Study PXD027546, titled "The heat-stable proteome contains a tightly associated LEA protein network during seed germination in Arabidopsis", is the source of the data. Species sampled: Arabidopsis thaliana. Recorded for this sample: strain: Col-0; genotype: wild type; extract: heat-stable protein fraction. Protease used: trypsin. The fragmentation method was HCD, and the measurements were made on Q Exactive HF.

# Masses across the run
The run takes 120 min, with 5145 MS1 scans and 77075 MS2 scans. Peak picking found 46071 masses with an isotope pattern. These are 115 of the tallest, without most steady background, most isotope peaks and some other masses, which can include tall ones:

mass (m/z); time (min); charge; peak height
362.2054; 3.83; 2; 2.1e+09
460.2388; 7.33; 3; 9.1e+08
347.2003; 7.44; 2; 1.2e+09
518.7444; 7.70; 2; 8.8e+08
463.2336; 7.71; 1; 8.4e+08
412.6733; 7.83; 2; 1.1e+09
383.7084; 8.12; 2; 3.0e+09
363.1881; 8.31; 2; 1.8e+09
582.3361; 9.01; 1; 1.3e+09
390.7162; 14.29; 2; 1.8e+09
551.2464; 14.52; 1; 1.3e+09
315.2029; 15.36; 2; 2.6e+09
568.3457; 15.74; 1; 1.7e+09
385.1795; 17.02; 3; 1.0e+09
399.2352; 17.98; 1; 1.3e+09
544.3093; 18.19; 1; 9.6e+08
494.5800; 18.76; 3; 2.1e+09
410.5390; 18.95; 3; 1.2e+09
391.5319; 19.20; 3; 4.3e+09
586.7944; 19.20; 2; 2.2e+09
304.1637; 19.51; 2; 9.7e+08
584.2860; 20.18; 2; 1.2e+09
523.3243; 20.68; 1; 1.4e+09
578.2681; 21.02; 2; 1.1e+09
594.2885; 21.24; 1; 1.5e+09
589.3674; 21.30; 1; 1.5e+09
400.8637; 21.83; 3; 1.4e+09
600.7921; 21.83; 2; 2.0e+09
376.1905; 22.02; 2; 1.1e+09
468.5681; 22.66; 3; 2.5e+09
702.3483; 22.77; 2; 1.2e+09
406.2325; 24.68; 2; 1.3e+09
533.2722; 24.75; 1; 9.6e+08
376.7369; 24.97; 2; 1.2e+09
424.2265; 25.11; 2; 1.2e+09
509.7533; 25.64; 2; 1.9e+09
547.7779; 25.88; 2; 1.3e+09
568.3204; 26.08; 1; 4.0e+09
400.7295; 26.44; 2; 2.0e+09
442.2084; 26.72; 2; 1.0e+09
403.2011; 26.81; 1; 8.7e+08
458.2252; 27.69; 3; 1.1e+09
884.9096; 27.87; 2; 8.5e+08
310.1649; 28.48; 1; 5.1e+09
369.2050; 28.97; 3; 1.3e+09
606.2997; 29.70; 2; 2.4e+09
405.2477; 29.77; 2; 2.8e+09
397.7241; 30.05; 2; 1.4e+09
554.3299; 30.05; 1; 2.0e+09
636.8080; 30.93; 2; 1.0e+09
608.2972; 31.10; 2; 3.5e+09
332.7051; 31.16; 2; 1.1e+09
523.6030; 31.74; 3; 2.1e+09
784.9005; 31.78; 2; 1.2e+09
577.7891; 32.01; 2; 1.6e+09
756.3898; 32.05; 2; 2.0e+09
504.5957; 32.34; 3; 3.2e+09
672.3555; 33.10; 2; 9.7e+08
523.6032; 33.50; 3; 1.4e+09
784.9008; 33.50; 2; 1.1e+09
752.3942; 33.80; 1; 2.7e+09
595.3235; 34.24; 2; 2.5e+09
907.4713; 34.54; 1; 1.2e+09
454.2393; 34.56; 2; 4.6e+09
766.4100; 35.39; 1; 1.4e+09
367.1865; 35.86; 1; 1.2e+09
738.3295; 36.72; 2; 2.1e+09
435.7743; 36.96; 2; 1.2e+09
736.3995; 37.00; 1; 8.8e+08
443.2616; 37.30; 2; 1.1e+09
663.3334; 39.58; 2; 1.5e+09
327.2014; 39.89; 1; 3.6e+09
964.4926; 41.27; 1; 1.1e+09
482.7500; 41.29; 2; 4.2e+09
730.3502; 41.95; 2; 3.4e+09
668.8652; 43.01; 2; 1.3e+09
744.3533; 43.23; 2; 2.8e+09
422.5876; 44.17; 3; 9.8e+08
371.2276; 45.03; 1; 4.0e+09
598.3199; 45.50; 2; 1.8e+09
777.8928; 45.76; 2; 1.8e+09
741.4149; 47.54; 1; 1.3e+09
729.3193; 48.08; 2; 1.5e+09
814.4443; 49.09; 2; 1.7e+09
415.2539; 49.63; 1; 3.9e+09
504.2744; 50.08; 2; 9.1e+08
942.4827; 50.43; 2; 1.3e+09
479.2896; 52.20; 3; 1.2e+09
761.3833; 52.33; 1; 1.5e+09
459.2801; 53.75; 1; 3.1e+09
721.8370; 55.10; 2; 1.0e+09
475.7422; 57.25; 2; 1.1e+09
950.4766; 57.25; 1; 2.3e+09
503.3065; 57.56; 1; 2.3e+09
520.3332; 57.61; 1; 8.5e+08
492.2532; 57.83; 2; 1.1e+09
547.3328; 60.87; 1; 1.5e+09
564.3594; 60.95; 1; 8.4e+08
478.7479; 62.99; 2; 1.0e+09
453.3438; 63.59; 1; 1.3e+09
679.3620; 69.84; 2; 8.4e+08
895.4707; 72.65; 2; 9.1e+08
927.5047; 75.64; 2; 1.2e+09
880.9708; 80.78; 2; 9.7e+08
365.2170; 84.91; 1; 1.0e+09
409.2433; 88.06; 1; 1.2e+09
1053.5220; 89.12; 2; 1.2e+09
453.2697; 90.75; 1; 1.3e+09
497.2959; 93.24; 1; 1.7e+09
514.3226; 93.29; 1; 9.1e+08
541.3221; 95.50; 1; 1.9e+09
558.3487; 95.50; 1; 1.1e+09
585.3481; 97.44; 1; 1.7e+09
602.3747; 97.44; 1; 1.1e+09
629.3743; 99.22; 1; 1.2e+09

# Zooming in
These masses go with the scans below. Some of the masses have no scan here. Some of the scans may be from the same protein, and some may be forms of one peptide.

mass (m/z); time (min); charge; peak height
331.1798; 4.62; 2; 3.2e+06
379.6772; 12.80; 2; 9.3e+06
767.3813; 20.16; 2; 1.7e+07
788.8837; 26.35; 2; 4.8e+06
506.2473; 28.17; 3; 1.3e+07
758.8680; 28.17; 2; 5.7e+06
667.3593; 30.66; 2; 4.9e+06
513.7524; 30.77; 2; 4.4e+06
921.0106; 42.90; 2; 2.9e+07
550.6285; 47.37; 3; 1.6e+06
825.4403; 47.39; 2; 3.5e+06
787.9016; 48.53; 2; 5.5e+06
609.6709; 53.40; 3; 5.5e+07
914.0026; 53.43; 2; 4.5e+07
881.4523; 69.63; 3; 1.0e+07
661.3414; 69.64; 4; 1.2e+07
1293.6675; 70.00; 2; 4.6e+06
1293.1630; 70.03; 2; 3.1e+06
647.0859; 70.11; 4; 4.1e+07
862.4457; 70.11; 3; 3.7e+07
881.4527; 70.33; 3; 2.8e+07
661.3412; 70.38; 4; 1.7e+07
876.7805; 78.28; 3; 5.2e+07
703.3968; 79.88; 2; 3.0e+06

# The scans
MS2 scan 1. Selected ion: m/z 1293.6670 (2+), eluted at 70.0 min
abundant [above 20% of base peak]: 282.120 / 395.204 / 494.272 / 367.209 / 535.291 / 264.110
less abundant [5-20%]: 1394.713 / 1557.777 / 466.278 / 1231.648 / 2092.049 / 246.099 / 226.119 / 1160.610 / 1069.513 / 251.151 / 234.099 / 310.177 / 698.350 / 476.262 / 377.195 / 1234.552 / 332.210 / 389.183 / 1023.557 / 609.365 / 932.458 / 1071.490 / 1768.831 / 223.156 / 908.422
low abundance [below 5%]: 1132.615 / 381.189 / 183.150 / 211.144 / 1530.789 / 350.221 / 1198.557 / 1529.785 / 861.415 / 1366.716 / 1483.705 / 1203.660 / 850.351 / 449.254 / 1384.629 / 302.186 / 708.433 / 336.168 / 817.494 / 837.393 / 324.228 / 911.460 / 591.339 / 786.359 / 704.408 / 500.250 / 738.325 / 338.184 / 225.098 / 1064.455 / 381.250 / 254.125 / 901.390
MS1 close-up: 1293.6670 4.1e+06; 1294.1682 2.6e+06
Matches:
#1 GSHLVPLIGIDVWEHAYYPQYK picked at isotope +1 - 99%
From: Superoxide dismutase [Mn] 2, mitochondrial (MSD2, Q9LYK8)
Matched peaks:
internal PL-28: 183.15
internal PL: 211.14
internal HL-28: 223.16
internal SH: 225.10
internal PQ: 226.12
internal HL: 251.15
a3: 254.13
b3-18: 264.11
b3: 282.12
y2: 310.18
internal PLI: 324.23
internal SHL: 338.18
internal HLV: 350.22
a4: 367.21
b4-18: 377.20
internal PLIG: 381.25
internal YPQ: 389.18
b4: 395.20
a5: 466.28
b5-18: 476.26
b5: 494.27
y4: 535.29
internal PLIGID: 609.37
y5: 698.35
b7: 704.41
b8: 817.49
y6: 861.42
y7: 932.46
y8: 1069.51
y9: 1198.56
y10: 1384.63
y11: 1483.71
y14: 1768.83
y17: 2092.05

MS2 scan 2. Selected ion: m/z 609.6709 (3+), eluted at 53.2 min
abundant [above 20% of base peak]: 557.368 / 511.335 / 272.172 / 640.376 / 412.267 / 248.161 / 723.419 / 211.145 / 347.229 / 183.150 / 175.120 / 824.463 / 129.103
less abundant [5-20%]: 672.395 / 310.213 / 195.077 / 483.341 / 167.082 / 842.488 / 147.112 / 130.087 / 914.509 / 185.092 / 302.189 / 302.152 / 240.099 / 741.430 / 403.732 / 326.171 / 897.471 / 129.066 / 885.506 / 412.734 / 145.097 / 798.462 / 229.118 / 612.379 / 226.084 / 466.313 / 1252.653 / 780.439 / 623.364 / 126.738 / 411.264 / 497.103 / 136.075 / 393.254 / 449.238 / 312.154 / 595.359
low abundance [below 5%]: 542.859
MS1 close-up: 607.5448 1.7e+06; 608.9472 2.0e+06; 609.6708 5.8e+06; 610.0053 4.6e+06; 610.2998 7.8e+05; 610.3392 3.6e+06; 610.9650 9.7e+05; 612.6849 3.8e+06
Matches:
#1 [Carbamyl]-RLVVETTANQDPLVTK - 85%
#2 another sequence or form - 15%
From: Superoxide dismutase [Mn] 2, mitochondrial (MSD2, Q9LYK8)
Matched peaks:
y1-18: 129.10
y1-17: 130.09
y1: 147.11
internal PL-28: 183.15
internal PL: 211.15
internal VE: 229.12
y2: 248.16
internal PLV: 310.21
internal DPL: 326.17
y3: 347.23
internal PLVT: 411.26
b3: 412.27
b7-18^2+: 412.73
y8-17^2+: 449.24
a4: 483.34
b4: 511.34
y5: 557.37
b5: 640.38
y6: 672.40
b6-18: 723.42
b6: 741.43
b7-18: 824.46
y8-17: 897.47

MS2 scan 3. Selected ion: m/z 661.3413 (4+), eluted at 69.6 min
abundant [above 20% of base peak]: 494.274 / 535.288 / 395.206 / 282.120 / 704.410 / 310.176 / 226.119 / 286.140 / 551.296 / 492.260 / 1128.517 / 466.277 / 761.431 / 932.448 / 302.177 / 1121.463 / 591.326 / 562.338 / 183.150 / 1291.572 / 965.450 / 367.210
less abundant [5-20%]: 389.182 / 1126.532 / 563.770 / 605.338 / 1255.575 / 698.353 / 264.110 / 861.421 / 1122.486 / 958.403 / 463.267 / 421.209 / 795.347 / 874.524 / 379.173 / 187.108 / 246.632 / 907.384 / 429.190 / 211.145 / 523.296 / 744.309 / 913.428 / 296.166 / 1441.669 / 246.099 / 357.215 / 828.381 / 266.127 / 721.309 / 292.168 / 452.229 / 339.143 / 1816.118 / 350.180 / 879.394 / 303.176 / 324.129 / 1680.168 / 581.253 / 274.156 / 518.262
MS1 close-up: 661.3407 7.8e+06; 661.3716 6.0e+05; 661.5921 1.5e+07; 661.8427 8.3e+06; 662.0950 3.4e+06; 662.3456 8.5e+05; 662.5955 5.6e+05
Matches:
#1 GSHLVPLIGIDVWEH[Carbamidomethyl]AYYPQYK - 90%
From: Superoxide dismutase [Mn] 2, mitochondrial (MSD2, Q9LYK8)
Matched peaks:
internal PL-28: 183.15
internal PL: 211.15
internal PQ: 226.12
b3-18: 264.11
internal H[Carbamidomethyl]A: 266.13
b3: 282.12
internal GID: 286.14
y2-18: 292.17
b6^2+: 296.17
y2: 310.18
internal EH[Carbamidomethyl]: 324.13
a4: 367.21
internal YPQ: 389.18
b4: 395.21
y3-17: 421.21
internal H[Carbamidomethyl]AY: 429.19
a5: 466.28
b5: 494.27
y4-17: 518.26
y4: 535.29
y8^2+: 563.77
b6: 591.33
y5: 698.35
b7: 704.41
y12^2+: 828.38
y6: 861.42
b9: 874.52
y14^2+: 913.43
y7: 932.45
y8: 1126.53
y9: 1255.58
y10: 1441.67

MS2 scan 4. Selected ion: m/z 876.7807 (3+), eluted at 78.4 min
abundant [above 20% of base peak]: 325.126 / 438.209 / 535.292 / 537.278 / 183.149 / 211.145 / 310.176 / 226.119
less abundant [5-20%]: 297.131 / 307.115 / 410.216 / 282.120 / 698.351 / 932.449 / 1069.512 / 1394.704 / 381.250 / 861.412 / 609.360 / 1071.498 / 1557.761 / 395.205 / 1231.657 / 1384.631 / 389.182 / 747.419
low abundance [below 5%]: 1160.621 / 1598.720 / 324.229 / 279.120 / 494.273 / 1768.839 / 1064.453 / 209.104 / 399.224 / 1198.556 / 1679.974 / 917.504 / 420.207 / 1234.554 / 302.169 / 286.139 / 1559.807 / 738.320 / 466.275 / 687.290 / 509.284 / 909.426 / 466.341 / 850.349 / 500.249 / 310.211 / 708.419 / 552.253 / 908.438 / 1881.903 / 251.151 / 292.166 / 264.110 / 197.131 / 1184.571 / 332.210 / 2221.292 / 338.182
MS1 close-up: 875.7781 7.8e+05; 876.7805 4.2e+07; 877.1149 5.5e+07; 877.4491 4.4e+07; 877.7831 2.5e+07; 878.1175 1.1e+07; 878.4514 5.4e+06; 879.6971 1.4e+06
Compared with scan 3, this peptide measures about 14.02 Da lighter. The peaks in common include scan 3's y2, y4, y5, y6 and y7.
Matches:
#1 [Carbamyl]-GSHLVPLIGIDVWEHAYYPQYK - 90%
From: Superoxide dismutase [Mn] 2, mitochondrial (MSD2, Q9LYK8)
Matched peaks:
internal PL-28: 183.15
internal HA: 209.10
internal PL: 211.15
internal PQ: 226.12
internal HL: 251.15
internal GID: 286.14
y2-18: 292.17
a3: 297.13
b3-18: 307.12
y2: 310.18
internal LVP: 310.21
internal PLI: 324.23
b3: 325.13
internal SHL: 338.18
internal PLIG: 381.25
internal YPQ: 389.18
internal IGID: 399.22
a4: 410.22
b4: 438.21
a5: 509.28
y4: 535.29
b5: 537.28
internal VWEH: 552.25
internal PLIGID: 609.36
y5: 698.35
b7: 747.42
y6: 861.41
b9: 917.50
y7: 932.45
y8: 1069.51
y9: 1198.56
y10: 1384.63
b14: 1559.81
y12: 1598.72
y14: 1768.84
y15: 1881.90

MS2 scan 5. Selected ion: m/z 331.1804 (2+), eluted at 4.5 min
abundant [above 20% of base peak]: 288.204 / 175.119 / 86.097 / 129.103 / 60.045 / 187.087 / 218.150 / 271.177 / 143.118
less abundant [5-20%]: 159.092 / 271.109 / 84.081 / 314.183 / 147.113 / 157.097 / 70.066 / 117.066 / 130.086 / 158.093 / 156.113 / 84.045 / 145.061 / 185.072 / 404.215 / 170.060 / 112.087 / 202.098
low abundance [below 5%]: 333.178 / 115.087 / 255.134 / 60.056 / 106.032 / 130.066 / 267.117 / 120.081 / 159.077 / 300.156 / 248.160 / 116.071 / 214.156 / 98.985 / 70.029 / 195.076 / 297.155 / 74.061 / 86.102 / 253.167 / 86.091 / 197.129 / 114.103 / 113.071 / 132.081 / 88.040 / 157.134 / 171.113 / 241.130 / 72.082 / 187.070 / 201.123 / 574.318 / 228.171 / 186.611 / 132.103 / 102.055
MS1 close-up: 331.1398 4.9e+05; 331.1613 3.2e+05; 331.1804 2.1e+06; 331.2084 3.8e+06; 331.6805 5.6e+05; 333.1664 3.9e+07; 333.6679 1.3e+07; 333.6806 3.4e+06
Matches:
#1 SGLADAK - 99%
From: Hsp70-Hsp90 organizing protein 2 (HOP2, Q5XEP2)
Matched peaks:
a1: 60.05
imm. K-17: 84.08
imm. L/I: 86.10
imm. D: 88.04
a2: 117.07
y1-18: 129.10
y1-17: 130.09
b2: 145.06
y1: 147.11
y2-17: 201.12
y2: 218.15
internal LAD: 300.16
y3: 333.18
y4: 404.22
y6: 574.32

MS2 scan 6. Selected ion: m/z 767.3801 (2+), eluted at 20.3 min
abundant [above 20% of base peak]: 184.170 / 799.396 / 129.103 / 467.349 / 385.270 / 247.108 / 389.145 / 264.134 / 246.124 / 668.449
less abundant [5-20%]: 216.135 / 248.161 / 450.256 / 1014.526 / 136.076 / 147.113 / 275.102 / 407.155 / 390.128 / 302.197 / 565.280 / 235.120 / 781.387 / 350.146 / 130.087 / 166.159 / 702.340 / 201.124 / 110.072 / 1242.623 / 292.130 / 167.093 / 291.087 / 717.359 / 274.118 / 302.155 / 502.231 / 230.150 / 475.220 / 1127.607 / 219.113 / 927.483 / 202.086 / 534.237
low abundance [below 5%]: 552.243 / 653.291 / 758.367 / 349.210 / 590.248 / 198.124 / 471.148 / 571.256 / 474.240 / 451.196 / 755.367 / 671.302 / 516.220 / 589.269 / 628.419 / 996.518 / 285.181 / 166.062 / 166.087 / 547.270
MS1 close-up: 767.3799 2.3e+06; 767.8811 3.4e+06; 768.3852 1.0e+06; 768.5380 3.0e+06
Matches:
#1 QYDISKPHDTTTK - 99%
From: Oleosin 21.2 kDa (At5g40420, Q39165)
Matched peaks:
imm. H: 110.07
y1-18: 129.10
y1-17: 130.09
imm. Y: 136.08
y1: 147.11
internal SK-18: 198.12
internal IS: 201.12
internal SK: 216.14
y2-18: 230.15
internal PH: 235.12
y2: 248.16
a2: 264.13
b2-18: 274.12
b2-17: 275.10
b2: 292.13
y3: 349.21
internal PHD: 350.15
b3-18: 389.15
b3-17: 390.13
b3: 407.16
y4: 450.26
internal PHDT: 451.20
b4-18: 502.23
b9-17^2+: 534.24
y5-18: 547.27
internal PHDTT: 552.24
y5: 565.28
b5-18: 589.27
b5-17: 590.25
internal PHDTTT: 653.29
y6: 702.34
b6-18: 717.36
precursor-18^2+: 758.37
y7-18: 781.39
y7: 799.40
y8: 927.48
y9-18: 996.52
y9: 1014.53
y10: 1127.61
y11: 1242.62

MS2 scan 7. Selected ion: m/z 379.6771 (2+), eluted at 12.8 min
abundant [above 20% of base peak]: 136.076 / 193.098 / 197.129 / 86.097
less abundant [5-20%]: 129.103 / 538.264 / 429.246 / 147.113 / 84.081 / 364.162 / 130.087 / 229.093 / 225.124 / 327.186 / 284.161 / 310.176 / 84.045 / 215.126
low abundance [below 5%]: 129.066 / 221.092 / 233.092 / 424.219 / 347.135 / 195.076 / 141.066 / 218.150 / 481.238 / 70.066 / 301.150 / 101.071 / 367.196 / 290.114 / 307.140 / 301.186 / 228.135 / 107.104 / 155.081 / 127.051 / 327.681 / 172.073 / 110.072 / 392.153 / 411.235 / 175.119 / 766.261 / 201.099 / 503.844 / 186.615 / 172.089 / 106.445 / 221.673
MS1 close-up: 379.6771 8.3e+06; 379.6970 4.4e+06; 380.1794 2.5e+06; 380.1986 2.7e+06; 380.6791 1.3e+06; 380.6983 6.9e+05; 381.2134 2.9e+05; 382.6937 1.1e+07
Matches:
#1 GYGGGGYK - 99%
From: Oleosin 21.2 kDa (At5g40420, Q39165)
Matched peaks:
imm. K-17: 84.08
y1-18: 129.10
y1-17: 130.09
imm. Y: 136.08
y1: 147.11
internal GGG: 172.07
a2: 193.10
b2: 221.09
internal GGGG: 229.09
y2: 310.18
a5: 364.16
y3: 367.20
b5: 392.15
y4: 424.22
y5: 481.24
y6: 538.26

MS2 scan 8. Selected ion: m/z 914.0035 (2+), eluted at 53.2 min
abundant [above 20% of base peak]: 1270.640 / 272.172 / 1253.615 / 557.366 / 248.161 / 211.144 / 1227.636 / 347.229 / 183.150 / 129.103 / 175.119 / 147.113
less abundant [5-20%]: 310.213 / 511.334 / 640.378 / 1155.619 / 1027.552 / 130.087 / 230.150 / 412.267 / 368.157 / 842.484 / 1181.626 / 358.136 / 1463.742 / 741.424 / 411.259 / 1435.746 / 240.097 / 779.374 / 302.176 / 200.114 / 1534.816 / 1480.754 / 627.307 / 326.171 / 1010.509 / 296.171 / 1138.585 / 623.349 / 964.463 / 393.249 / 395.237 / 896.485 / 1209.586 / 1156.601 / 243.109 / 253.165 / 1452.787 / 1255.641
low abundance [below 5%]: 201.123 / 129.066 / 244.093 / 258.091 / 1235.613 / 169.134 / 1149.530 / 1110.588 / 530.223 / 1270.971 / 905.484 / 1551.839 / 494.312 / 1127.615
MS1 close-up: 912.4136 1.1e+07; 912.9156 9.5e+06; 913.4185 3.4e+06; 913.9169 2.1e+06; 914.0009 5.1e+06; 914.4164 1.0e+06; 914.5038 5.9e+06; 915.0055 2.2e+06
The same neutral mass as scan 2, in a different charge state and at about the same time. The peaks in common include scan 2's b3, b4, b5, b6, y1, y2, y3 and y5.
Matches:
#1 [Carbamyl]-RLVVETTANQDPLVTK - 80%
#2 another sequence or form - 20%
From: Superoxide dismutase [Mn] 2, mitochondrial (MSD2, Q9LYK8), if the peptide is right
Matched peaks:
y1-18: 129.10
y1-17: 130.09
y1: 147.11
internal PL-28: 183.15
b1: 200.11
internal VT: 201.12
internal PL: 211.14
y2-18: 230.15
internal NQ: 243.11
internal QD: 244.09
y2: 248.16
b2-17: 296.17
internal PLV: 310.21
internal DPL: 326.17
y3: 347.23
internal NQD: 358.14
b3-17: 395.24
internal PLVT: 411.26
b3: 412.27
b4-17: 494.31
b4: 511.33
y5: 557.37
b5-17: 623.35
b11-17^2+: 627.31
b5: 640.38
b6: 741.42
b8-17: 896.49
precursor-17^2+: 905.48
b9: 1027.55
a10: 1127.62
b10-17: 1138.59
b10: 1155.62
b11-17: 1253.62
b11: 1270.64
b13-17: 1463.74

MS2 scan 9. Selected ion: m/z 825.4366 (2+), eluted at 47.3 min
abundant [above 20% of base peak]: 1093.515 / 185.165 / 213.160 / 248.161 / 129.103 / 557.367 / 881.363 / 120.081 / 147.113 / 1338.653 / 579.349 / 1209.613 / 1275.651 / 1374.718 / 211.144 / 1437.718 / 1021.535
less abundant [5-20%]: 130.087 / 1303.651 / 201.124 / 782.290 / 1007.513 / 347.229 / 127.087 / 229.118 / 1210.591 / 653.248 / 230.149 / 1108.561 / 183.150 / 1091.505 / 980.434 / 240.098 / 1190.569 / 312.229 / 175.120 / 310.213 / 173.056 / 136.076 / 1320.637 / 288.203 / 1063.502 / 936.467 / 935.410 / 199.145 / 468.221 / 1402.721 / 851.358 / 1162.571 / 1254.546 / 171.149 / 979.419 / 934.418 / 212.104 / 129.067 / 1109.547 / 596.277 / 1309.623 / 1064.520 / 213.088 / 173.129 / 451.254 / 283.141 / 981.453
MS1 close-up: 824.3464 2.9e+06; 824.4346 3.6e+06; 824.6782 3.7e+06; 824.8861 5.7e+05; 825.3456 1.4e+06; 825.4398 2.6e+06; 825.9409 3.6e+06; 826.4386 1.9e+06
Against scan 2, this peptide measures about 177.13 Da lighter. The peaks in common include that scan's y1, y2, y3 and y5.
Matches:
#1 LVVETTANQDPLVTK, carrying a sodium ion in place of a proton (+21.982 Da) at an undetermined site - 90%
From: Superoxide dismutase [Mn] 2, mitochondrial (MSD2, Q9LYK8)
Matched peaks:
y1-18: 129.10
y1-17: 130.09
y1: 147.11
internal VV-28: 171.15
internal VT-28: 173.13
internal PL-28: 183.15
a2: 185.17
internal VV: 199.15
internal VT: 201.12
internal PL: 211.14
b2: 213.16
internal VE: 229.12
y2-18: 230.15
y2: 248.16
internal PLV: 310.21
b3: 312.23
y3: 347.23
y5: 557.37
y9: 1007.51
b10: 1093.52
y10: 1108.56
a11: 1162.57
b11: 1190.57
y11: 1209.61
a12: 1275.65
b12: 1303.65
y12-18: 1320.64
y12: 1338.65
a13: 1374.72
b13: 1402.72
y13: 1437.72

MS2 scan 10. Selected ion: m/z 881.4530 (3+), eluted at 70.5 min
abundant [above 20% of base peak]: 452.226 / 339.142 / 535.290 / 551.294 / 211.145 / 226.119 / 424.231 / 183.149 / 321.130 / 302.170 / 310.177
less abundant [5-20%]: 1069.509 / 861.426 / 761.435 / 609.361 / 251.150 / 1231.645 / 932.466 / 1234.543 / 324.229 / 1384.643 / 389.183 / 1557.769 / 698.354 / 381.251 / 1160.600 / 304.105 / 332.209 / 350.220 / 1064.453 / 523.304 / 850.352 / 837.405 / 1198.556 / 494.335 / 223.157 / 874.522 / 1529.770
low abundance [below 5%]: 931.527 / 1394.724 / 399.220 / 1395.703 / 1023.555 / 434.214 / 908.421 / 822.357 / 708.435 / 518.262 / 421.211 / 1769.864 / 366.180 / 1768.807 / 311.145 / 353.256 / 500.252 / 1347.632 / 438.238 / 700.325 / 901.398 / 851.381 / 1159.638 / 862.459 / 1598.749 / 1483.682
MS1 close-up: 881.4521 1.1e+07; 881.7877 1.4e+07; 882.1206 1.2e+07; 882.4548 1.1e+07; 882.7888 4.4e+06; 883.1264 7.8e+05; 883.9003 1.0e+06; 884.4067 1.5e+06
Same neutral mass as scan 3, in a different charge state. A modification may sit on another residue here, which would move the fragments between the two sites. Recurring here: that scan's y2, y4, y5, y6 and y7.
Matches:
#1 [Carbamidomethyl]-GSHLVPLIGIDVWEHAYYPQYK - 60%
#2 GSH[Carbamidomethyl]LVPLIGIDVWEHAYYPQYK - 15%
#3 another sequence or form - 25%
From: Superoxide dismutase [Mn] 2, mitochondrial (MSD2, Q9LYK8), if the peptide is right
Matched peaks under the best match:
internal PL-28: 183.15
internal PL: 211.15
internal HL-28: 223.16
internal PQ: 226.12
internal HL: 251.15
y2: 310.18
a3: 311.15
b3-18: 321.13
internal PLI: 324.23
b3: 339.14
internal HLV: 350.22
internal PLIG: 381.25
internal YPQ: 389.18
y3-17: 421.21
a4: 424.23
b4-18: 434.21
y3: 438.24
b4: 452.23
internal PLIGI: 494.34
y4-17: 518.26
a5: 523.30
y4: 535.29
b5: 551.29
internal PLIGID: 609.36
y5: 698.35
b7: 761.44
y6: 861.43
b8: 874.52
b9: 931.53
y7: 932.47
y8: 1069.51
b11: 1159.64
y9: 1198.56
y10: 1384.64
y11: 1483.68
y12: 1598.75
y14: 1768.81

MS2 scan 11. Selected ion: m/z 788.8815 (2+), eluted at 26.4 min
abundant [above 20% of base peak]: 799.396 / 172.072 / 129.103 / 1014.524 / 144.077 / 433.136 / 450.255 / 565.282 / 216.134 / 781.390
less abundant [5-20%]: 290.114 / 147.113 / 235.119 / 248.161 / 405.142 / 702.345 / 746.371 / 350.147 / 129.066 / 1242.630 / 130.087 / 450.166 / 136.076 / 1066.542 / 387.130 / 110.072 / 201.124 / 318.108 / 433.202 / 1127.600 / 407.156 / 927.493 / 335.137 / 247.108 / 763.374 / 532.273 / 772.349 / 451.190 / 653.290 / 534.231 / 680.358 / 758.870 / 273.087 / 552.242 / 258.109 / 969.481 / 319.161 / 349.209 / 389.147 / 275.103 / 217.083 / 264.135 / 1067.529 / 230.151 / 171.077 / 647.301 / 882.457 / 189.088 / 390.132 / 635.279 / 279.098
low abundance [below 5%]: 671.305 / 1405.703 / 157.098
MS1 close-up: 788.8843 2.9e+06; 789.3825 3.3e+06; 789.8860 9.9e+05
Against scan 6, the neutral mass is about 43.00 Da heavier. The peaks in common include scan 6's y4, y5, y6, y7, y8, y9, y10 and y11. Moved by the same mass: that scan's b2 to 335.14, b3 to 450.17.
Matches:
#1 [Carbamyl]-QYDISKPHDTTTK - 85%
#2 another sequence or form - 15%
From: Oleosin 21.2 kDa (At5g40420, Q39165)
Matched peaks:
imm. H: 110.07
y1-18: 129.10
y1-17: 130.09
imm. Y: 136.08
a1: 144.08
y1: 147.11
b1: 172.07
internal DT-28: 189.09
internal IS: 201.12
internal SK: 216.13
internal DT: 217.08
y2-18: 230.15
internal PH: 235.12
y2: 248.16
internal YD: 279.10
b2-17: 318.11
b2: 335.14
y3: 349.21
internal PHD: 350.15
b3-17: 433.14
b3: 450.17
y4: 450.26
internal PHDTT: 552.24
y5: 565.28
internal PHDTTT: 653.29
y6: 702.35
y7-18: 781.39
y7: 799.40
y8: 927.49
y9: 1014.52
y10: 1127.60
y11: 1242.63
y12: 1405.70

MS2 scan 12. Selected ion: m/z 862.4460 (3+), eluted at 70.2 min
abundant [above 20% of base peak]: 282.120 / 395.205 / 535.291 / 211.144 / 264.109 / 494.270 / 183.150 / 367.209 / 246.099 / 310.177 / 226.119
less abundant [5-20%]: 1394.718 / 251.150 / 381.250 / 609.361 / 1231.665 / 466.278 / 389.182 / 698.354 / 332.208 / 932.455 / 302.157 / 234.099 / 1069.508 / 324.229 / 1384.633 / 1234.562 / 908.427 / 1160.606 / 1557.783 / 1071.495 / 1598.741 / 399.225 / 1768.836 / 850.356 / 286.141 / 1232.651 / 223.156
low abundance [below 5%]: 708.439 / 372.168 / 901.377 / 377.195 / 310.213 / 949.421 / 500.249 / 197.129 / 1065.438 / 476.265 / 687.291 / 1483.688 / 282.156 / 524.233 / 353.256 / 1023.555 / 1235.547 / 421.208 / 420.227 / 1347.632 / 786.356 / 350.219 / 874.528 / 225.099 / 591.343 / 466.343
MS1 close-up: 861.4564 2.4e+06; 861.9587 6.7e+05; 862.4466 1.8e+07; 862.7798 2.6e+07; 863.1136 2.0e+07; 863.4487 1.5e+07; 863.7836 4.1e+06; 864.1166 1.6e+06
Relative to scan 4, this peptide measures about 43.00 Da lighter. Shared peaks include scan 4's y2, y4, y5, y7, y8, y10, y12 and y14. Shifted by that mass: scan 4's b3 to 282.12, b4 to 395.21, b5 to 494.27.
Matches:
#1 GSHLVPLIGIDVWEHAYYPQYK - 99%
From: Superoxide dismutase [Mn] 2, mitochondrial (MSD2, Q9LYK8)
Matched peaks:
internal PL-28: 183.15
internal VP: 197.13
internal PL: 211.14
internal HL-28: 223.16
internal SH: 225.10
internal PQ: 226.12
internal HL: 251.15
b3-18: 264.11
b3: 282.12
internal GID: 286.14
y2: 310.18
internal LVP: 310.21
internal PLI: 324.23
internal HLV: 350.22
a4: 367.21
internal HAY: 372.17
b4-18: 377.20
internal PLIG: 381.25
internal YPQ: 389.18
b4: 395.21
internal IGID: 399.23
y3-18: 420.23
y3-17: 421.21
a5: 466.28
b5-18: 476.27
b5: 494.27
y4: 535.29
internal PLIGID: 609.36
y5: 698.35
b9: 874.53
y7: 932.46
y8: 1069.51
y10: 1384.63
y11: 1483.69
y12: 1598.74
y14: 1768.84

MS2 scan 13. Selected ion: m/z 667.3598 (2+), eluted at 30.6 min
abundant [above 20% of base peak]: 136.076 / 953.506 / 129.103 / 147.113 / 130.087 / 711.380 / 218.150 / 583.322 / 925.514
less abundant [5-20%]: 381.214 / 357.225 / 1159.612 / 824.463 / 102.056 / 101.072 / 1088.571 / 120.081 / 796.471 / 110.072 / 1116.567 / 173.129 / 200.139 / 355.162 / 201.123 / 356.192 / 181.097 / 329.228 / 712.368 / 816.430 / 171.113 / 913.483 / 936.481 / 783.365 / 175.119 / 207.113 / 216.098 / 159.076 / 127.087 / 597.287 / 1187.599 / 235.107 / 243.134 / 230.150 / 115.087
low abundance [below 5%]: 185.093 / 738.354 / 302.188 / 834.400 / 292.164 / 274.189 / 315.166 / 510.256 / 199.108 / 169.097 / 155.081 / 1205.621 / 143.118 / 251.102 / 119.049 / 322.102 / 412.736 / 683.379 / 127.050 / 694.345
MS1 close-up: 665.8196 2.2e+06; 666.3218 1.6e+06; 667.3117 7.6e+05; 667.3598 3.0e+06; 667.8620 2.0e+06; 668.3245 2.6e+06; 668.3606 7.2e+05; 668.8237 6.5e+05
Matches:
#1 RTVPEQLEYAK - 99%
From: Oleosin 21.2 kDa (At5g40420, Q39165)
Matched peaks:
imm. Q: 101.07
imm. E: 102.06
y1-18: 129.10
y1-17: 130.09
imm. Y: 136.08
y1: 147.11
y2-18: 200.14
y2-17: 201.12
internal YA-28: 207.11
y2: 218.15
internal YA: 235.11
internal LE: 243.13
b5^2+: 292.16
a3: 329.23
internal PEQ: 355.16
b6^2+: 356.19
b3: 357.23
y3: 381.21
b7^2+: 412.74
y4: 510.26
b5: 583.32
internal PEQLE: 597.29
b6: 711.38
a7: 796.47
b7: 824.46
a8: 925.51
b8-17: 936.48
b8: 953.51
a9: 1088.57
b9: 1116.57
a10: 1159.61
b10: 1187.60

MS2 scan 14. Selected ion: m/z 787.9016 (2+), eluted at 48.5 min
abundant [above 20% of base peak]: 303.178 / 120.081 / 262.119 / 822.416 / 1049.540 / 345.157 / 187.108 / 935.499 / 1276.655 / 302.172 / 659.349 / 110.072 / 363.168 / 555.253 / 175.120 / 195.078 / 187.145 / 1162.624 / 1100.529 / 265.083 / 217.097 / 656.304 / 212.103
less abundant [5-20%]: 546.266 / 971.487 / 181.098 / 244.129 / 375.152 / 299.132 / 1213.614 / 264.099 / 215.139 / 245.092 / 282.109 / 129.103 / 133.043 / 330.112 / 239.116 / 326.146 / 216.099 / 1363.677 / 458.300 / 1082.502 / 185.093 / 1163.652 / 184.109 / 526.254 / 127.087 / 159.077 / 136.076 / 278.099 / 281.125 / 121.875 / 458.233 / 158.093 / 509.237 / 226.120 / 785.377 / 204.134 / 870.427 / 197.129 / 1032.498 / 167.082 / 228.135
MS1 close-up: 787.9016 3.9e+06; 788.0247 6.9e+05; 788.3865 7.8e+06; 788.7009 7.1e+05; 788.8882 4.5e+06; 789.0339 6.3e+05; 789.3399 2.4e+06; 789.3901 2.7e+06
Matches:
#1 NPSNLNLYLQDQR - 99%
From: Hsp70-Hsp90 organizing protein 2 (HOP2, Q5XEP2)
Matched peaks:
imm. Y: 136.08
y1-17: 158.09
y1: 175.12
a2: 184.11
b2-17: 195.08
b2: 212.10
b3-18: 281.13
b3-17: 282.11
b3: 299.13
y2: 303.18
b5-17: 509.24
b5: 526.25
y4: 546.27
y5: 659.35
y6: 822.42
y7: 935.50
y8-17: 1032.50
y8: 1049.54
y9: 1162.62
y10: 1276.66
y11: 1363.68

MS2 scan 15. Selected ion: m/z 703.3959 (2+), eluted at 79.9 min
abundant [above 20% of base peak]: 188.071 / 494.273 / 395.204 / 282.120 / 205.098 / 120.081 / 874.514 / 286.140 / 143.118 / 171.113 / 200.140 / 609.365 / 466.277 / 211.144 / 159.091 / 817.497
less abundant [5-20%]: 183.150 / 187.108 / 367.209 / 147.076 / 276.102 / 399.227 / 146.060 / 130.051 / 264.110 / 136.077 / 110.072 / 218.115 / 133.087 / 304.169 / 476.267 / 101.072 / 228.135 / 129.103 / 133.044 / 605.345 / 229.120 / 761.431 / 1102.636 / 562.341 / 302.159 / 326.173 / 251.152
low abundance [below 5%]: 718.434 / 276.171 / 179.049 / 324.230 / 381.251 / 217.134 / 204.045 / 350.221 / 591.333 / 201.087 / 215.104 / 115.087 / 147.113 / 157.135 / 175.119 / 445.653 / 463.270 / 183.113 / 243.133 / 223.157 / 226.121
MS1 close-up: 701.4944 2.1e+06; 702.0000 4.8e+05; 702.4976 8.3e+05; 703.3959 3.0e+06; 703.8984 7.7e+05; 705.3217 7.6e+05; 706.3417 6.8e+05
Against scan 12, the neutral mass is about 1179.54 Da lighter. Recurring here: scan 12's b3, b4, b5 and b9. Shifted by that mass: that scan's y10 to 205.10 (y1 here).
Matches:
#1 GSHLVPLIGIDVW - 99%
From: Superoxide dismutase [Mn] 2, mitochondrial (MSD2, Q9LYK8)
Matched peaks:
imm. H: 110.07
imm. W: 159.09
y1: 205.10
b3-18: 264.11
b3: 282.12
internal GID: 286.14
y2: 304.17
internal PLI: 324.23
internal HLV: 350.22
a4: 367.21
internal PLIG: 381.25
b4: 395.20
internal IGID: 399.23
a5: 466.28
b5-18: 476.27
b5: 494.27
b6: 591.33
internal PLIGID: 609.37
b8: 817.50
b9: 874.51
b11: 1102.64

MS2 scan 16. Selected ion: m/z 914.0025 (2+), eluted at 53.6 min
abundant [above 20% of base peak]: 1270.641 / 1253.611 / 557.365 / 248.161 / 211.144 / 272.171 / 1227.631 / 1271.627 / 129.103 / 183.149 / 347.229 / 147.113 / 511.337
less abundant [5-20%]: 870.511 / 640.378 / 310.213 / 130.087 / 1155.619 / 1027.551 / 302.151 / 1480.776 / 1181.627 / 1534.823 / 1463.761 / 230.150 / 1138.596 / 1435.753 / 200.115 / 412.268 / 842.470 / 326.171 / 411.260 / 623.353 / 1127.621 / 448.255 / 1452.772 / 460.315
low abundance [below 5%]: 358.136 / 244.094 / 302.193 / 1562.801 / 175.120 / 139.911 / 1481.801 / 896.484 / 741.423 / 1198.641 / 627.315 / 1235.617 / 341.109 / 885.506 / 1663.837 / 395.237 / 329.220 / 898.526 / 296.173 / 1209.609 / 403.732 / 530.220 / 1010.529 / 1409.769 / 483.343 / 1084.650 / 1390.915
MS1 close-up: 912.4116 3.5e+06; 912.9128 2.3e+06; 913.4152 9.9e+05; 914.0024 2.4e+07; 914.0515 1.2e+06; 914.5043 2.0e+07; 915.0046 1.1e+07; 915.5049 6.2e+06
The same neutral mass as scan 2, in a different charge state and at about the same time. Recurring here: that scan's b3, b4, b5, b6, y1, y2, y3 and y5.
Matches:
#1 [Carbamyl]-RLVVETTANQDPLVTK - 85%
#2 another sequence or form - 15%
From: Superoxide dismutase [Mn] 2, mitochondrial (MSD2, Q9LYK8)
Matched peaks:
y1-18: 129.10
y1-17: 130.09
y1: 147.11
internal PL-28: 183.15
b1: 200.12
internal PL: 211.14
y2-18: 230.15
internal QD: 244.09
y2: 248.16
b2-17: 296.17
internal PLV: 310.21
internal DPL: 326.17
y3-18: 329.22
y3: 347.23
internal NQD: 358.14
b3-17: 395.24
internal PLVT: 411.26
b3: 412.27
b8-18^2+: 448.26
y4: 460.32
a4: 483.34
b4: 511.34
y5: 557.37
b5-17: 623.35
b11-17^2+: 627.32
b5: 640.38
b6: 741.42
b7: 842.47
b8-17: 896.48
b9-17: 1010.53
b9: 1027.55
a10: 1127.62
b10-17: 1138.60
b10: 1155.62
b11-17: 1253.61
b11: 1270.64
a13: 1452.77
b13-17: 1463.76
b13: 1480.78
b14-17: 1562.80

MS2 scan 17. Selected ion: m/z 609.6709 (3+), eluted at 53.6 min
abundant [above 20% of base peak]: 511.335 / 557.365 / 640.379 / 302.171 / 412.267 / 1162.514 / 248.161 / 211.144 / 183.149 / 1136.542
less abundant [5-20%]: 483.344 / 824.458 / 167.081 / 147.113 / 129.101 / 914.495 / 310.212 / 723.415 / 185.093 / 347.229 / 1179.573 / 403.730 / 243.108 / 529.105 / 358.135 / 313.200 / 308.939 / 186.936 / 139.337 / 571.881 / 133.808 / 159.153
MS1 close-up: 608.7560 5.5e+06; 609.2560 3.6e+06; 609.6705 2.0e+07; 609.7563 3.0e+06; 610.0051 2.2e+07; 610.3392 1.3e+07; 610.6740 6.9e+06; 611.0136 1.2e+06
Same precursor as scan 2 and at about the same time. Shared peaks include that scan's b3, b4, b5, y1, y2, y3 and y5.
Matches:
#1 [Carbamyl]-RLVVETTANQDPLVTK - 85%
#2 another sequence or form - 15%
From: Superoxide dismutase [Mn] 2, mitochondrial (MSD2, Q9LYK8)
Matched peaks:
y1-18: 129.10
y1: 147.11
internal PL-28: 183.15
internal PL: 211.14
internal NQ: 243.11
y2: 248.16
internal PLV: 310.21
b2: 313.20
y3: 347.23
internal NQD: 358.14
b3: 412.27
a4: 483.34
b4: 511.34
y5: 557.37
b5: 640.38
b6-18: 723.42
b7-18: 824.46
y8: 914.50

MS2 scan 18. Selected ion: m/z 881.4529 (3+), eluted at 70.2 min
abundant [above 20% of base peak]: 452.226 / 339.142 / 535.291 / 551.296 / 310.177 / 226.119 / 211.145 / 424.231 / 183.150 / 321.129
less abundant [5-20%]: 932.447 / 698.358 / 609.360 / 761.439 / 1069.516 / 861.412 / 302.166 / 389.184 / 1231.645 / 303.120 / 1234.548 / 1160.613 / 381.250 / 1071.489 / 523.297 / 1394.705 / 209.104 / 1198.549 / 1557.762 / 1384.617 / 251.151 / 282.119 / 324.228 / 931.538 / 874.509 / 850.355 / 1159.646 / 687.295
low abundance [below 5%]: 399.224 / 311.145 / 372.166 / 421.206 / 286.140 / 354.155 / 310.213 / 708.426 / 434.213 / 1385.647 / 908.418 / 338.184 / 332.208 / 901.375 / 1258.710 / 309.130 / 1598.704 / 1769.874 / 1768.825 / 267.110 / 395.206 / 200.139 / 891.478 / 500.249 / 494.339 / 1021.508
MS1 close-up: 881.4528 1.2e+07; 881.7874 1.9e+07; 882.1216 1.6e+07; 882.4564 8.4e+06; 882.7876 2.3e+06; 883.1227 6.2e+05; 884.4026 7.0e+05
Matches:
#1 [Carbamidomethyl]-GSHLVPLIGIDVWEHAYYPQYK - 40%
#2 GSH[Carbamidomethyl]LVPLIGIDVWEHAYYPQYK - 30%
#3 another sequence or form - 30%
From: Superoxide dismutase [Mn] 2, mitochondrial (MSD2, Q9LYK8), if the peptide is right
Matched peaks under the best match:
internal PL-28: 183.15
internal HA: 209.10
internal PL: 211.15
internal PQ: 226.12
internal HL: 251.15
internal EH: 267.11
internal GID: 286.14
y2: 310.18
internal LVP: 310.21
a3: 311.15
b3-18: 321.13
internal PLI: 324.23
internal SHL: 338.18
b3: 339.14
internal HAY: 372.17
internal PLIG: 381.25
internal YPQ: 389.18
internal IGID: 399.22
y3-17: 421.21
a4: 424.23
b4-18: 434.21
b4: 452.23
a5: 523.30
y4: 535.29
b5: 551.30
internal PLIGID: 609.36
y5: 698.36
b7: 761.44
y6: 861.41
b8: 874.51
b16^2+: 891.48
b9: 931.54
y7: 932.45
y8: 1069.52
b11: 1159.65
y9: 1198.55
b12: 1258.71
y10: 1384.62
y12: 1598.70
y14: 1768.83

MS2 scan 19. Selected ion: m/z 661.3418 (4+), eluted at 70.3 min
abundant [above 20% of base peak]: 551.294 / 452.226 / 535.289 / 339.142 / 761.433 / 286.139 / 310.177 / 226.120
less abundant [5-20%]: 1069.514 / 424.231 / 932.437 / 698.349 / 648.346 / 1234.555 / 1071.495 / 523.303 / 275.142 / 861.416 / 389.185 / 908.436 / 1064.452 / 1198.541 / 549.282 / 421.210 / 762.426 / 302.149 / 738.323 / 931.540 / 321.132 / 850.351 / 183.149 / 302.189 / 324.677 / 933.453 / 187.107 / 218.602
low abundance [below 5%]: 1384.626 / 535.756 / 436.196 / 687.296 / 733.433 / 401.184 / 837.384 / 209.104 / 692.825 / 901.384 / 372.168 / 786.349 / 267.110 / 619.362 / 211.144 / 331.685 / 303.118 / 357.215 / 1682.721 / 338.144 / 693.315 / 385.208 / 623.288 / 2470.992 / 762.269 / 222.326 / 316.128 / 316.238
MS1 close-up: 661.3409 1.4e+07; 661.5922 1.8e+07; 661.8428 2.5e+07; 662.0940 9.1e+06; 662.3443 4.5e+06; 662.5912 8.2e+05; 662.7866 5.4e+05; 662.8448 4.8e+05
The same precursor as scan 3. A modification may sit on another residue here, which would move the fragments between the two sites. The peaks in common include scan 3's y2, y4, y5 and y6.
Matches:
#1 [Carbamidomethyl]-GSHLVPLIGIDVWEHAYYPQYK - 70%
#2 another sequence or form - 30%
From: Superoxide dismutase [Mn] 2, mitochondrial (MSD2, Q9LYK8), if the peptide is right
Matched peaks:
internal PL-28: 183.15
internal HA: 209.10
internal PL: 211.14
internal PQ: 226.12
internal EH: 267.11
internal GID: 286.14
y2: 310.18
internal WE: 316.13
b3-18: 321.13
b6^2+: 324.68
internal EHA: 338.14
b3: 339.14
internal HAY: 372.17
internal GIDV: 385.21
internal YPQ: 389.19
internal DVW: 401.18
y3-17: 421.21
a4: 424.23
b4: 452.23
a5: 523.30
y4: 535.29
b5: 551.29
b6: 648.35
y10^2+: 692.83
y5: 698.35
a7: 733.43
b7: 761.43
y6: 861.42
b9: 931.54
y8: 1069.51
y9: 1198.54
y10: 1384.63

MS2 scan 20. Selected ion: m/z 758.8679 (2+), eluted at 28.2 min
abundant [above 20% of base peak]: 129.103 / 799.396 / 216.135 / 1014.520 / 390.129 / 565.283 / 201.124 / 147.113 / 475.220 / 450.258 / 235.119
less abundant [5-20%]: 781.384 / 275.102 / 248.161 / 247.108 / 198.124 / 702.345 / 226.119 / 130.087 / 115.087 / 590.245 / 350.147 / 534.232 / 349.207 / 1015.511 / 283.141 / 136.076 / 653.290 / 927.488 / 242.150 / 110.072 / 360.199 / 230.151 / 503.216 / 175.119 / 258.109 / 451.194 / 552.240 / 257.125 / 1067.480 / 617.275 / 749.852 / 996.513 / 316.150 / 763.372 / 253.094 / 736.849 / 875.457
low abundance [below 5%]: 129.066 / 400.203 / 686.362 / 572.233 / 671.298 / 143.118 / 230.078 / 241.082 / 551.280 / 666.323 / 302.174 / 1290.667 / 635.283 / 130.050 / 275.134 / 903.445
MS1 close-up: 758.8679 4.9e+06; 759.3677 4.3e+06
Relative to scan 6, this peptide measures about 17.02 Da lighter. The peaks in common include scan 6's y2, y3, y4, y5, y6, y7, y8 and y9. Moved by the same mass: that scan's b2 to 275.10, b3 to 390.13.
Matches:
#1 [Gln->pyro-Glu]-QYDISKPHDTTTK - 99%
From: Oleosin 21.2 kDa (At5g40420, Q39165)
Matched peaks:
imm. H: 110.07
y1-18: 129.10
y1-17: 130.09
imm. Y: 136.08
y1: 147.11
internal SK-18: 198.12
internal IS: 201.12
internal SK: 216.14
y2-18: 230.15
internal PH: 235.12
a2: 247.11
y2: 248.16
internal HD: 253.09
b2: 275.10
internal DIS: 316.15
y3: 349.21
internal PHD: 350.15
b3: 390.13
y7^2+: 400.20
y4: 450.26
internal PHDT: 451.19
a4: 475.22
b4: 503.22
internal PHDTT: 552.24
y5: 565.28
b5-18: 572.23
b5: 590.25
b11^2+: 635.28
internal PHDTTT: 653.29
y6: 702.35
y7-18: 781.38
y7: 799.40
y8: 927.49
y9-18: 996.51
y9: 1014.52
b9: 1067.48

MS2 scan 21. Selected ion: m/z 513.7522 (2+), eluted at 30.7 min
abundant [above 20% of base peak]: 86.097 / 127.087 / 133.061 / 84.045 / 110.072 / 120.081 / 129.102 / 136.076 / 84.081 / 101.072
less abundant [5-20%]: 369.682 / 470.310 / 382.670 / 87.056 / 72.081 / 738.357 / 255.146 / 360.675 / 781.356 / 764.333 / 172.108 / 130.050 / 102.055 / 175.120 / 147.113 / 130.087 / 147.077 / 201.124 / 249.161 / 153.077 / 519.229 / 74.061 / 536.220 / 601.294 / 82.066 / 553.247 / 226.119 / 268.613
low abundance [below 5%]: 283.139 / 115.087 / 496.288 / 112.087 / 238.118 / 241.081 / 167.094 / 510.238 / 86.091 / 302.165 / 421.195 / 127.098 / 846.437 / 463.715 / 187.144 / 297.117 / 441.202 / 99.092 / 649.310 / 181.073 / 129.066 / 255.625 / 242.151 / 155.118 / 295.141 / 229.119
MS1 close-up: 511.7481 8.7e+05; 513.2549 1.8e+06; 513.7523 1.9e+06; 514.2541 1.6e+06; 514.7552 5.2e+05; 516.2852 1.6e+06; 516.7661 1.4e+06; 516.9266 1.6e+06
Matches:
#1 [Carbamyl]-HTRDLDIN - 85%
#2 another sequence or form - 15%
From: Superoxide dismutase [Mn] 2, mitochondrial (MSD2, Q9LYK8)
Matched peaks:
imm. T: 74.06
imm. L/I: 86.10
imm. N: 87.06
imm. H: 110.07
imm. R-17: 112.09
y1: 133.06
a1: 153.08
b1: 181.07
y2-17: 229.12
b4-17^2+: 268.61
b6-17^2+: 382.67
b3-17: 421.20
b4-17: 536.22
b4: 553.25
b5-17: 649.31
b6-17: 764.33
b6: 781.36
y7: 846.44

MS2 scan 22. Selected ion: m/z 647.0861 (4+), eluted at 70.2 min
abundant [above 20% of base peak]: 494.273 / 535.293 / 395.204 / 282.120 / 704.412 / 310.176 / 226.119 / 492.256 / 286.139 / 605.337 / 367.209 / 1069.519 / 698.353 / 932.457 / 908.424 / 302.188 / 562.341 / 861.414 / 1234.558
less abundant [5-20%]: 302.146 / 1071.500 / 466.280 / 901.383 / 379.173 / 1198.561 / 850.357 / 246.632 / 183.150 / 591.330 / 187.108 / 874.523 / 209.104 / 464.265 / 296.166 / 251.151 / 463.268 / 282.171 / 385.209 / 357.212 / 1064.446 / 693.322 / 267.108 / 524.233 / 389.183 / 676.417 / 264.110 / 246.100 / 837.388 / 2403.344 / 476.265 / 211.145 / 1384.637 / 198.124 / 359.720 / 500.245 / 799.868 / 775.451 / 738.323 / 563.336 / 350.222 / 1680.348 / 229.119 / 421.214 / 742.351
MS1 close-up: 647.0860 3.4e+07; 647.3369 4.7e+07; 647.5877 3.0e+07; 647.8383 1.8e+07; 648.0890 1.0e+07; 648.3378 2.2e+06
Same neutral mass as scan 12, in a different charge state and at about the same time. Shared peaks include scan 12's b5, b9, y2, y4, y5, y7, y8 and y10.
Matches:
#1 GSHLVPLIGIDVWEHAYYPQYK - 99%
From: Superoxide dismutase [Mn] 2, mitochondrial (MSD2, Q9LYK8)
Matched peaks:
internal PL-28: 183.15
internal PQ-28: 198.12
internal HA: 209.10
internal PL: 211.15
internal PQ: 226.12
internal ID: 229.12
internal HL: 251.15
b3-18: 264.11
internal EH: 267.11
b3: 282.12
internal GID: 286.14
b6^2+: 296.17
y2: 310.18
internal HLV: 350.22
a4: 367.21
internal GIDV: 385.21
internal YPQ: 389.18
b4: 395.20
y3-17: 421.21
a5: 466.28
b5-18: 476.27
b5: 494.27
y4: 535.29
a6: 563.34
b6: 591.33
a7: 676.42
y5: 698.35
b7: 704.41
y11^2+: 742.35
y12^2+: 799.87
y6: 861.41
b9: 874.52
y7: 932.46
y8: 1069.52
y9: 1198.56
y10: 1384.64

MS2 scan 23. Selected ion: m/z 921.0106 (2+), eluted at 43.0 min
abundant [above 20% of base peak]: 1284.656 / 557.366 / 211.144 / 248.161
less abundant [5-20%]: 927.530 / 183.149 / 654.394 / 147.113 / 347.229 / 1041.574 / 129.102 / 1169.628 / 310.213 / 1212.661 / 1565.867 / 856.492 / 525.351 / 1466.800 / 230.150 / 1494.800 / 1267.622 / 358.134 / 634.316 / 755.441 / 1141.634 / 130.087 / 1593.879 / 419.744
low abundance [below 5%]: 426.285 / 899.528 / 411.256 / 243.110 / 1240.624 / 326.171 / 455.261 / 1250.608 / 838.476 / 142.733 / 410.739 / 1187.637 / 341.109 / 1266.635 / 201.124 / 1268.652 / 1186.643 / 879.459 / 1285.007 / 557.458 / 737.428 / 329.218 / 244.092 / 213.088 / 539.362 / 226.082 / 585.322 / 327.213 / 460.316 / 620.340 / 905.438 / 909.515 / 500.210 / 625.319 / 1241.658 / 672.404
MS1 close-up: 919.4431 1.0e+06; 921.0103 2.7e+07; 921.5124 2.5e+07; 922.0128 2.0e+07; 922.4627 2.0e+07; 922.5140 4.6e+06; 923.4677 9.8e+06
Compared with scan 2, this peptide measures about 14.02 Da heavier. Shared peaks include scan 2's y1, y2, y3, y5 and y6. Moved by the same mass: scan 2's b3 to 426.29, b4 to 525.35, b5 to 654.39, b6 to 755.44.
Matches:
#1 [Carbamidomethyl]-RLVVETTANQDPLVTK - 55%
#2 another sequence or form - 45%
From: Superoxide dismutase [Mn] 2, mitochondrial (MSD2, Q9LYK8), if the peptide is right
Matched peaks:
y1-18: 129.10
y1-17: 130.09
y1: 147.11
internal PL-28: 183.15
internal VT: 201.12
internal PL: 211.14
internal DP: 213.09
y2-18: 230.15
internal NQ: 243.11
internal QD: 244.09
y2: 248.16
internal PLV: 310.21
internal DPL: 326.17
b2: 327.21
y3-18: 329.22
y3: 347.23
internal NQD: 358.13
b3: 426.29
b8-18^2+: 455.26
y4: 460.32
b4: 525.35
y5-18: 539.36
y5: 557.37
b10^2+: 585.32
b11-17^2+: 634.32
b5: 654.39
y6: 672.40
b6-18: 737.43
b6: 755.44
b7-18: 838.48
b7: 856.49
a8: 899.53
b8-18: 909.52
b8: 927.53
b9: 1041.57
a10: 1141.63
b10: 1169.63
y11: 1187.64
b11-18: 1266.64
b11-17: 1267.62
b11: 1284.66
a13: 1466.80
b13: 1494.80
a14: 1565.87
b14: 1593.88

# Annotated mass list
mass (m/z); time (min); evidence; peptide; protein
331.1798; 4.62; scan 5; SGLADAK; HOP2
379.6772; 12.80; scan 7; GYGGGGYK; At5g40420
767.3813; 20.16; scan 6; QYDISKPHDTTTK; At5g40420
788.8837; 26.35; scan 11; [Carbamyl]-QYDISKPHDTTTK; At5g40420
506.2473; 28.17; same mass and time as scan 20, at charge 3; [Gln->pyro-Glu]-QYDISKPHDTTTK; At5g40420
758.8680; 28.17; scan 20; [Gln->pyro-Glu]-QYDISKPHDTTTK; At5g40420
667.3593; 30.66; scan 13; RTVPEQLEYAK; At5g40420
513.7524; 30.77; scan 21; [Carbamyl]-HTRDLDIN; MSD2
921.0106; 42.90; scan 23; [Carbamidomethyl]-RLVVETTANQDPLVTK (uncertain); MSD2, if the peptide is right
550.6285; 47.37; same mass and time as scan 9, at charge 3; LVVETTANQDPLVTK, carrying a sodium ion in place of a proton (+21.982 Da) at an undetermined site; MSD2
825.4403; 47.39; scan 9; LVVETTANQDPLVTK, carrying a sodium ion in place of a proton (+21.982 Da) at an undetermined site; MSD2
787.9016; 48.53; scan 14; NPSNLNLYLQDQR; HOP2
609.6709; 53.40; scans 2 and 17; [Carbamyl]-RLVVETTANQDPLVTK; MSD2
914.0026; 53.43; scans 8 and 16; [Carbamyl]-RLVVETTANQDPLVTK; MSD2
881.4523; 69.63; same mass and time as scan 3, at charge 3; GSHLVPLIGIDVWEH[Carbamidomethyl]AYYPQYK; MSD2
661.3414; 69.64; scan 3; GSHLVPLIGIDVWEH[Carbamidomethyl]AYYPQYK; MSD2
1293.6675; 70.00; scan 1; GSHLVPLIGIDVWEHAYYPQYK picked at isotope +1; MSD2
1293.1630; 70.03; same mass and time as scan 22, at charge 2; GSHLVPLIGIDVWEHAYYPQYK; MSD2
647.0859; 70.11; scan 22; GSHLVPLIGIDVWEHAYYPQYK; MSD2
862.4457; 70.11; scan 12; GSHLVPLIGIDVWEHAYYPQYK; MSD2
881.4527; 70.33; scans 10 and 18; [Carbamidomethyl]-GSHLVPLIGIDVWEHAYYPQYK (uncertain); MSD2, if the peptide is right
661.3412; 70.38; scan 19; [Carbamidomethyl]-GSHLVPLIGIDVWEHAYYPQYK (uncertain); MSD2, if the peptide is right
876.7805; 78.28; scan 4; [Carbamyl]-GSHLVPLIGIDVWEHAYYPQYK; MSD2
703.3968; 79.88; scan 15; GSHLVPLIGIDVW; MSD2

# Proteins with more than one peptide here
- Scans 1, 2, 3, 4, 9, 12, 15, 16, 17, 21 and 22: 5 peptides of Superoxide dismutase [Mn] 2, mitochondrial (MSD2, Q9LYK8). These scans cover residues 171-208 and 234-241 of its 241 residues. Scans 8, 10, 18, 19 and 23 may belong here too.
- Scans 5 and 14: 2 peptides of Hsp70-Hsp90 organizing protein 2 (HOP2, Q5XEP2). These scans cover residues 108-114 and 166-178 of its 571 residues.
- Scans 6, 7, 11, 13 and 20: 3 peptides of Oleosin 21.2 kDa (At5g40420, Q39165). These scans cover residues 34-41, 136-146 and 176-188 of its 199 residues.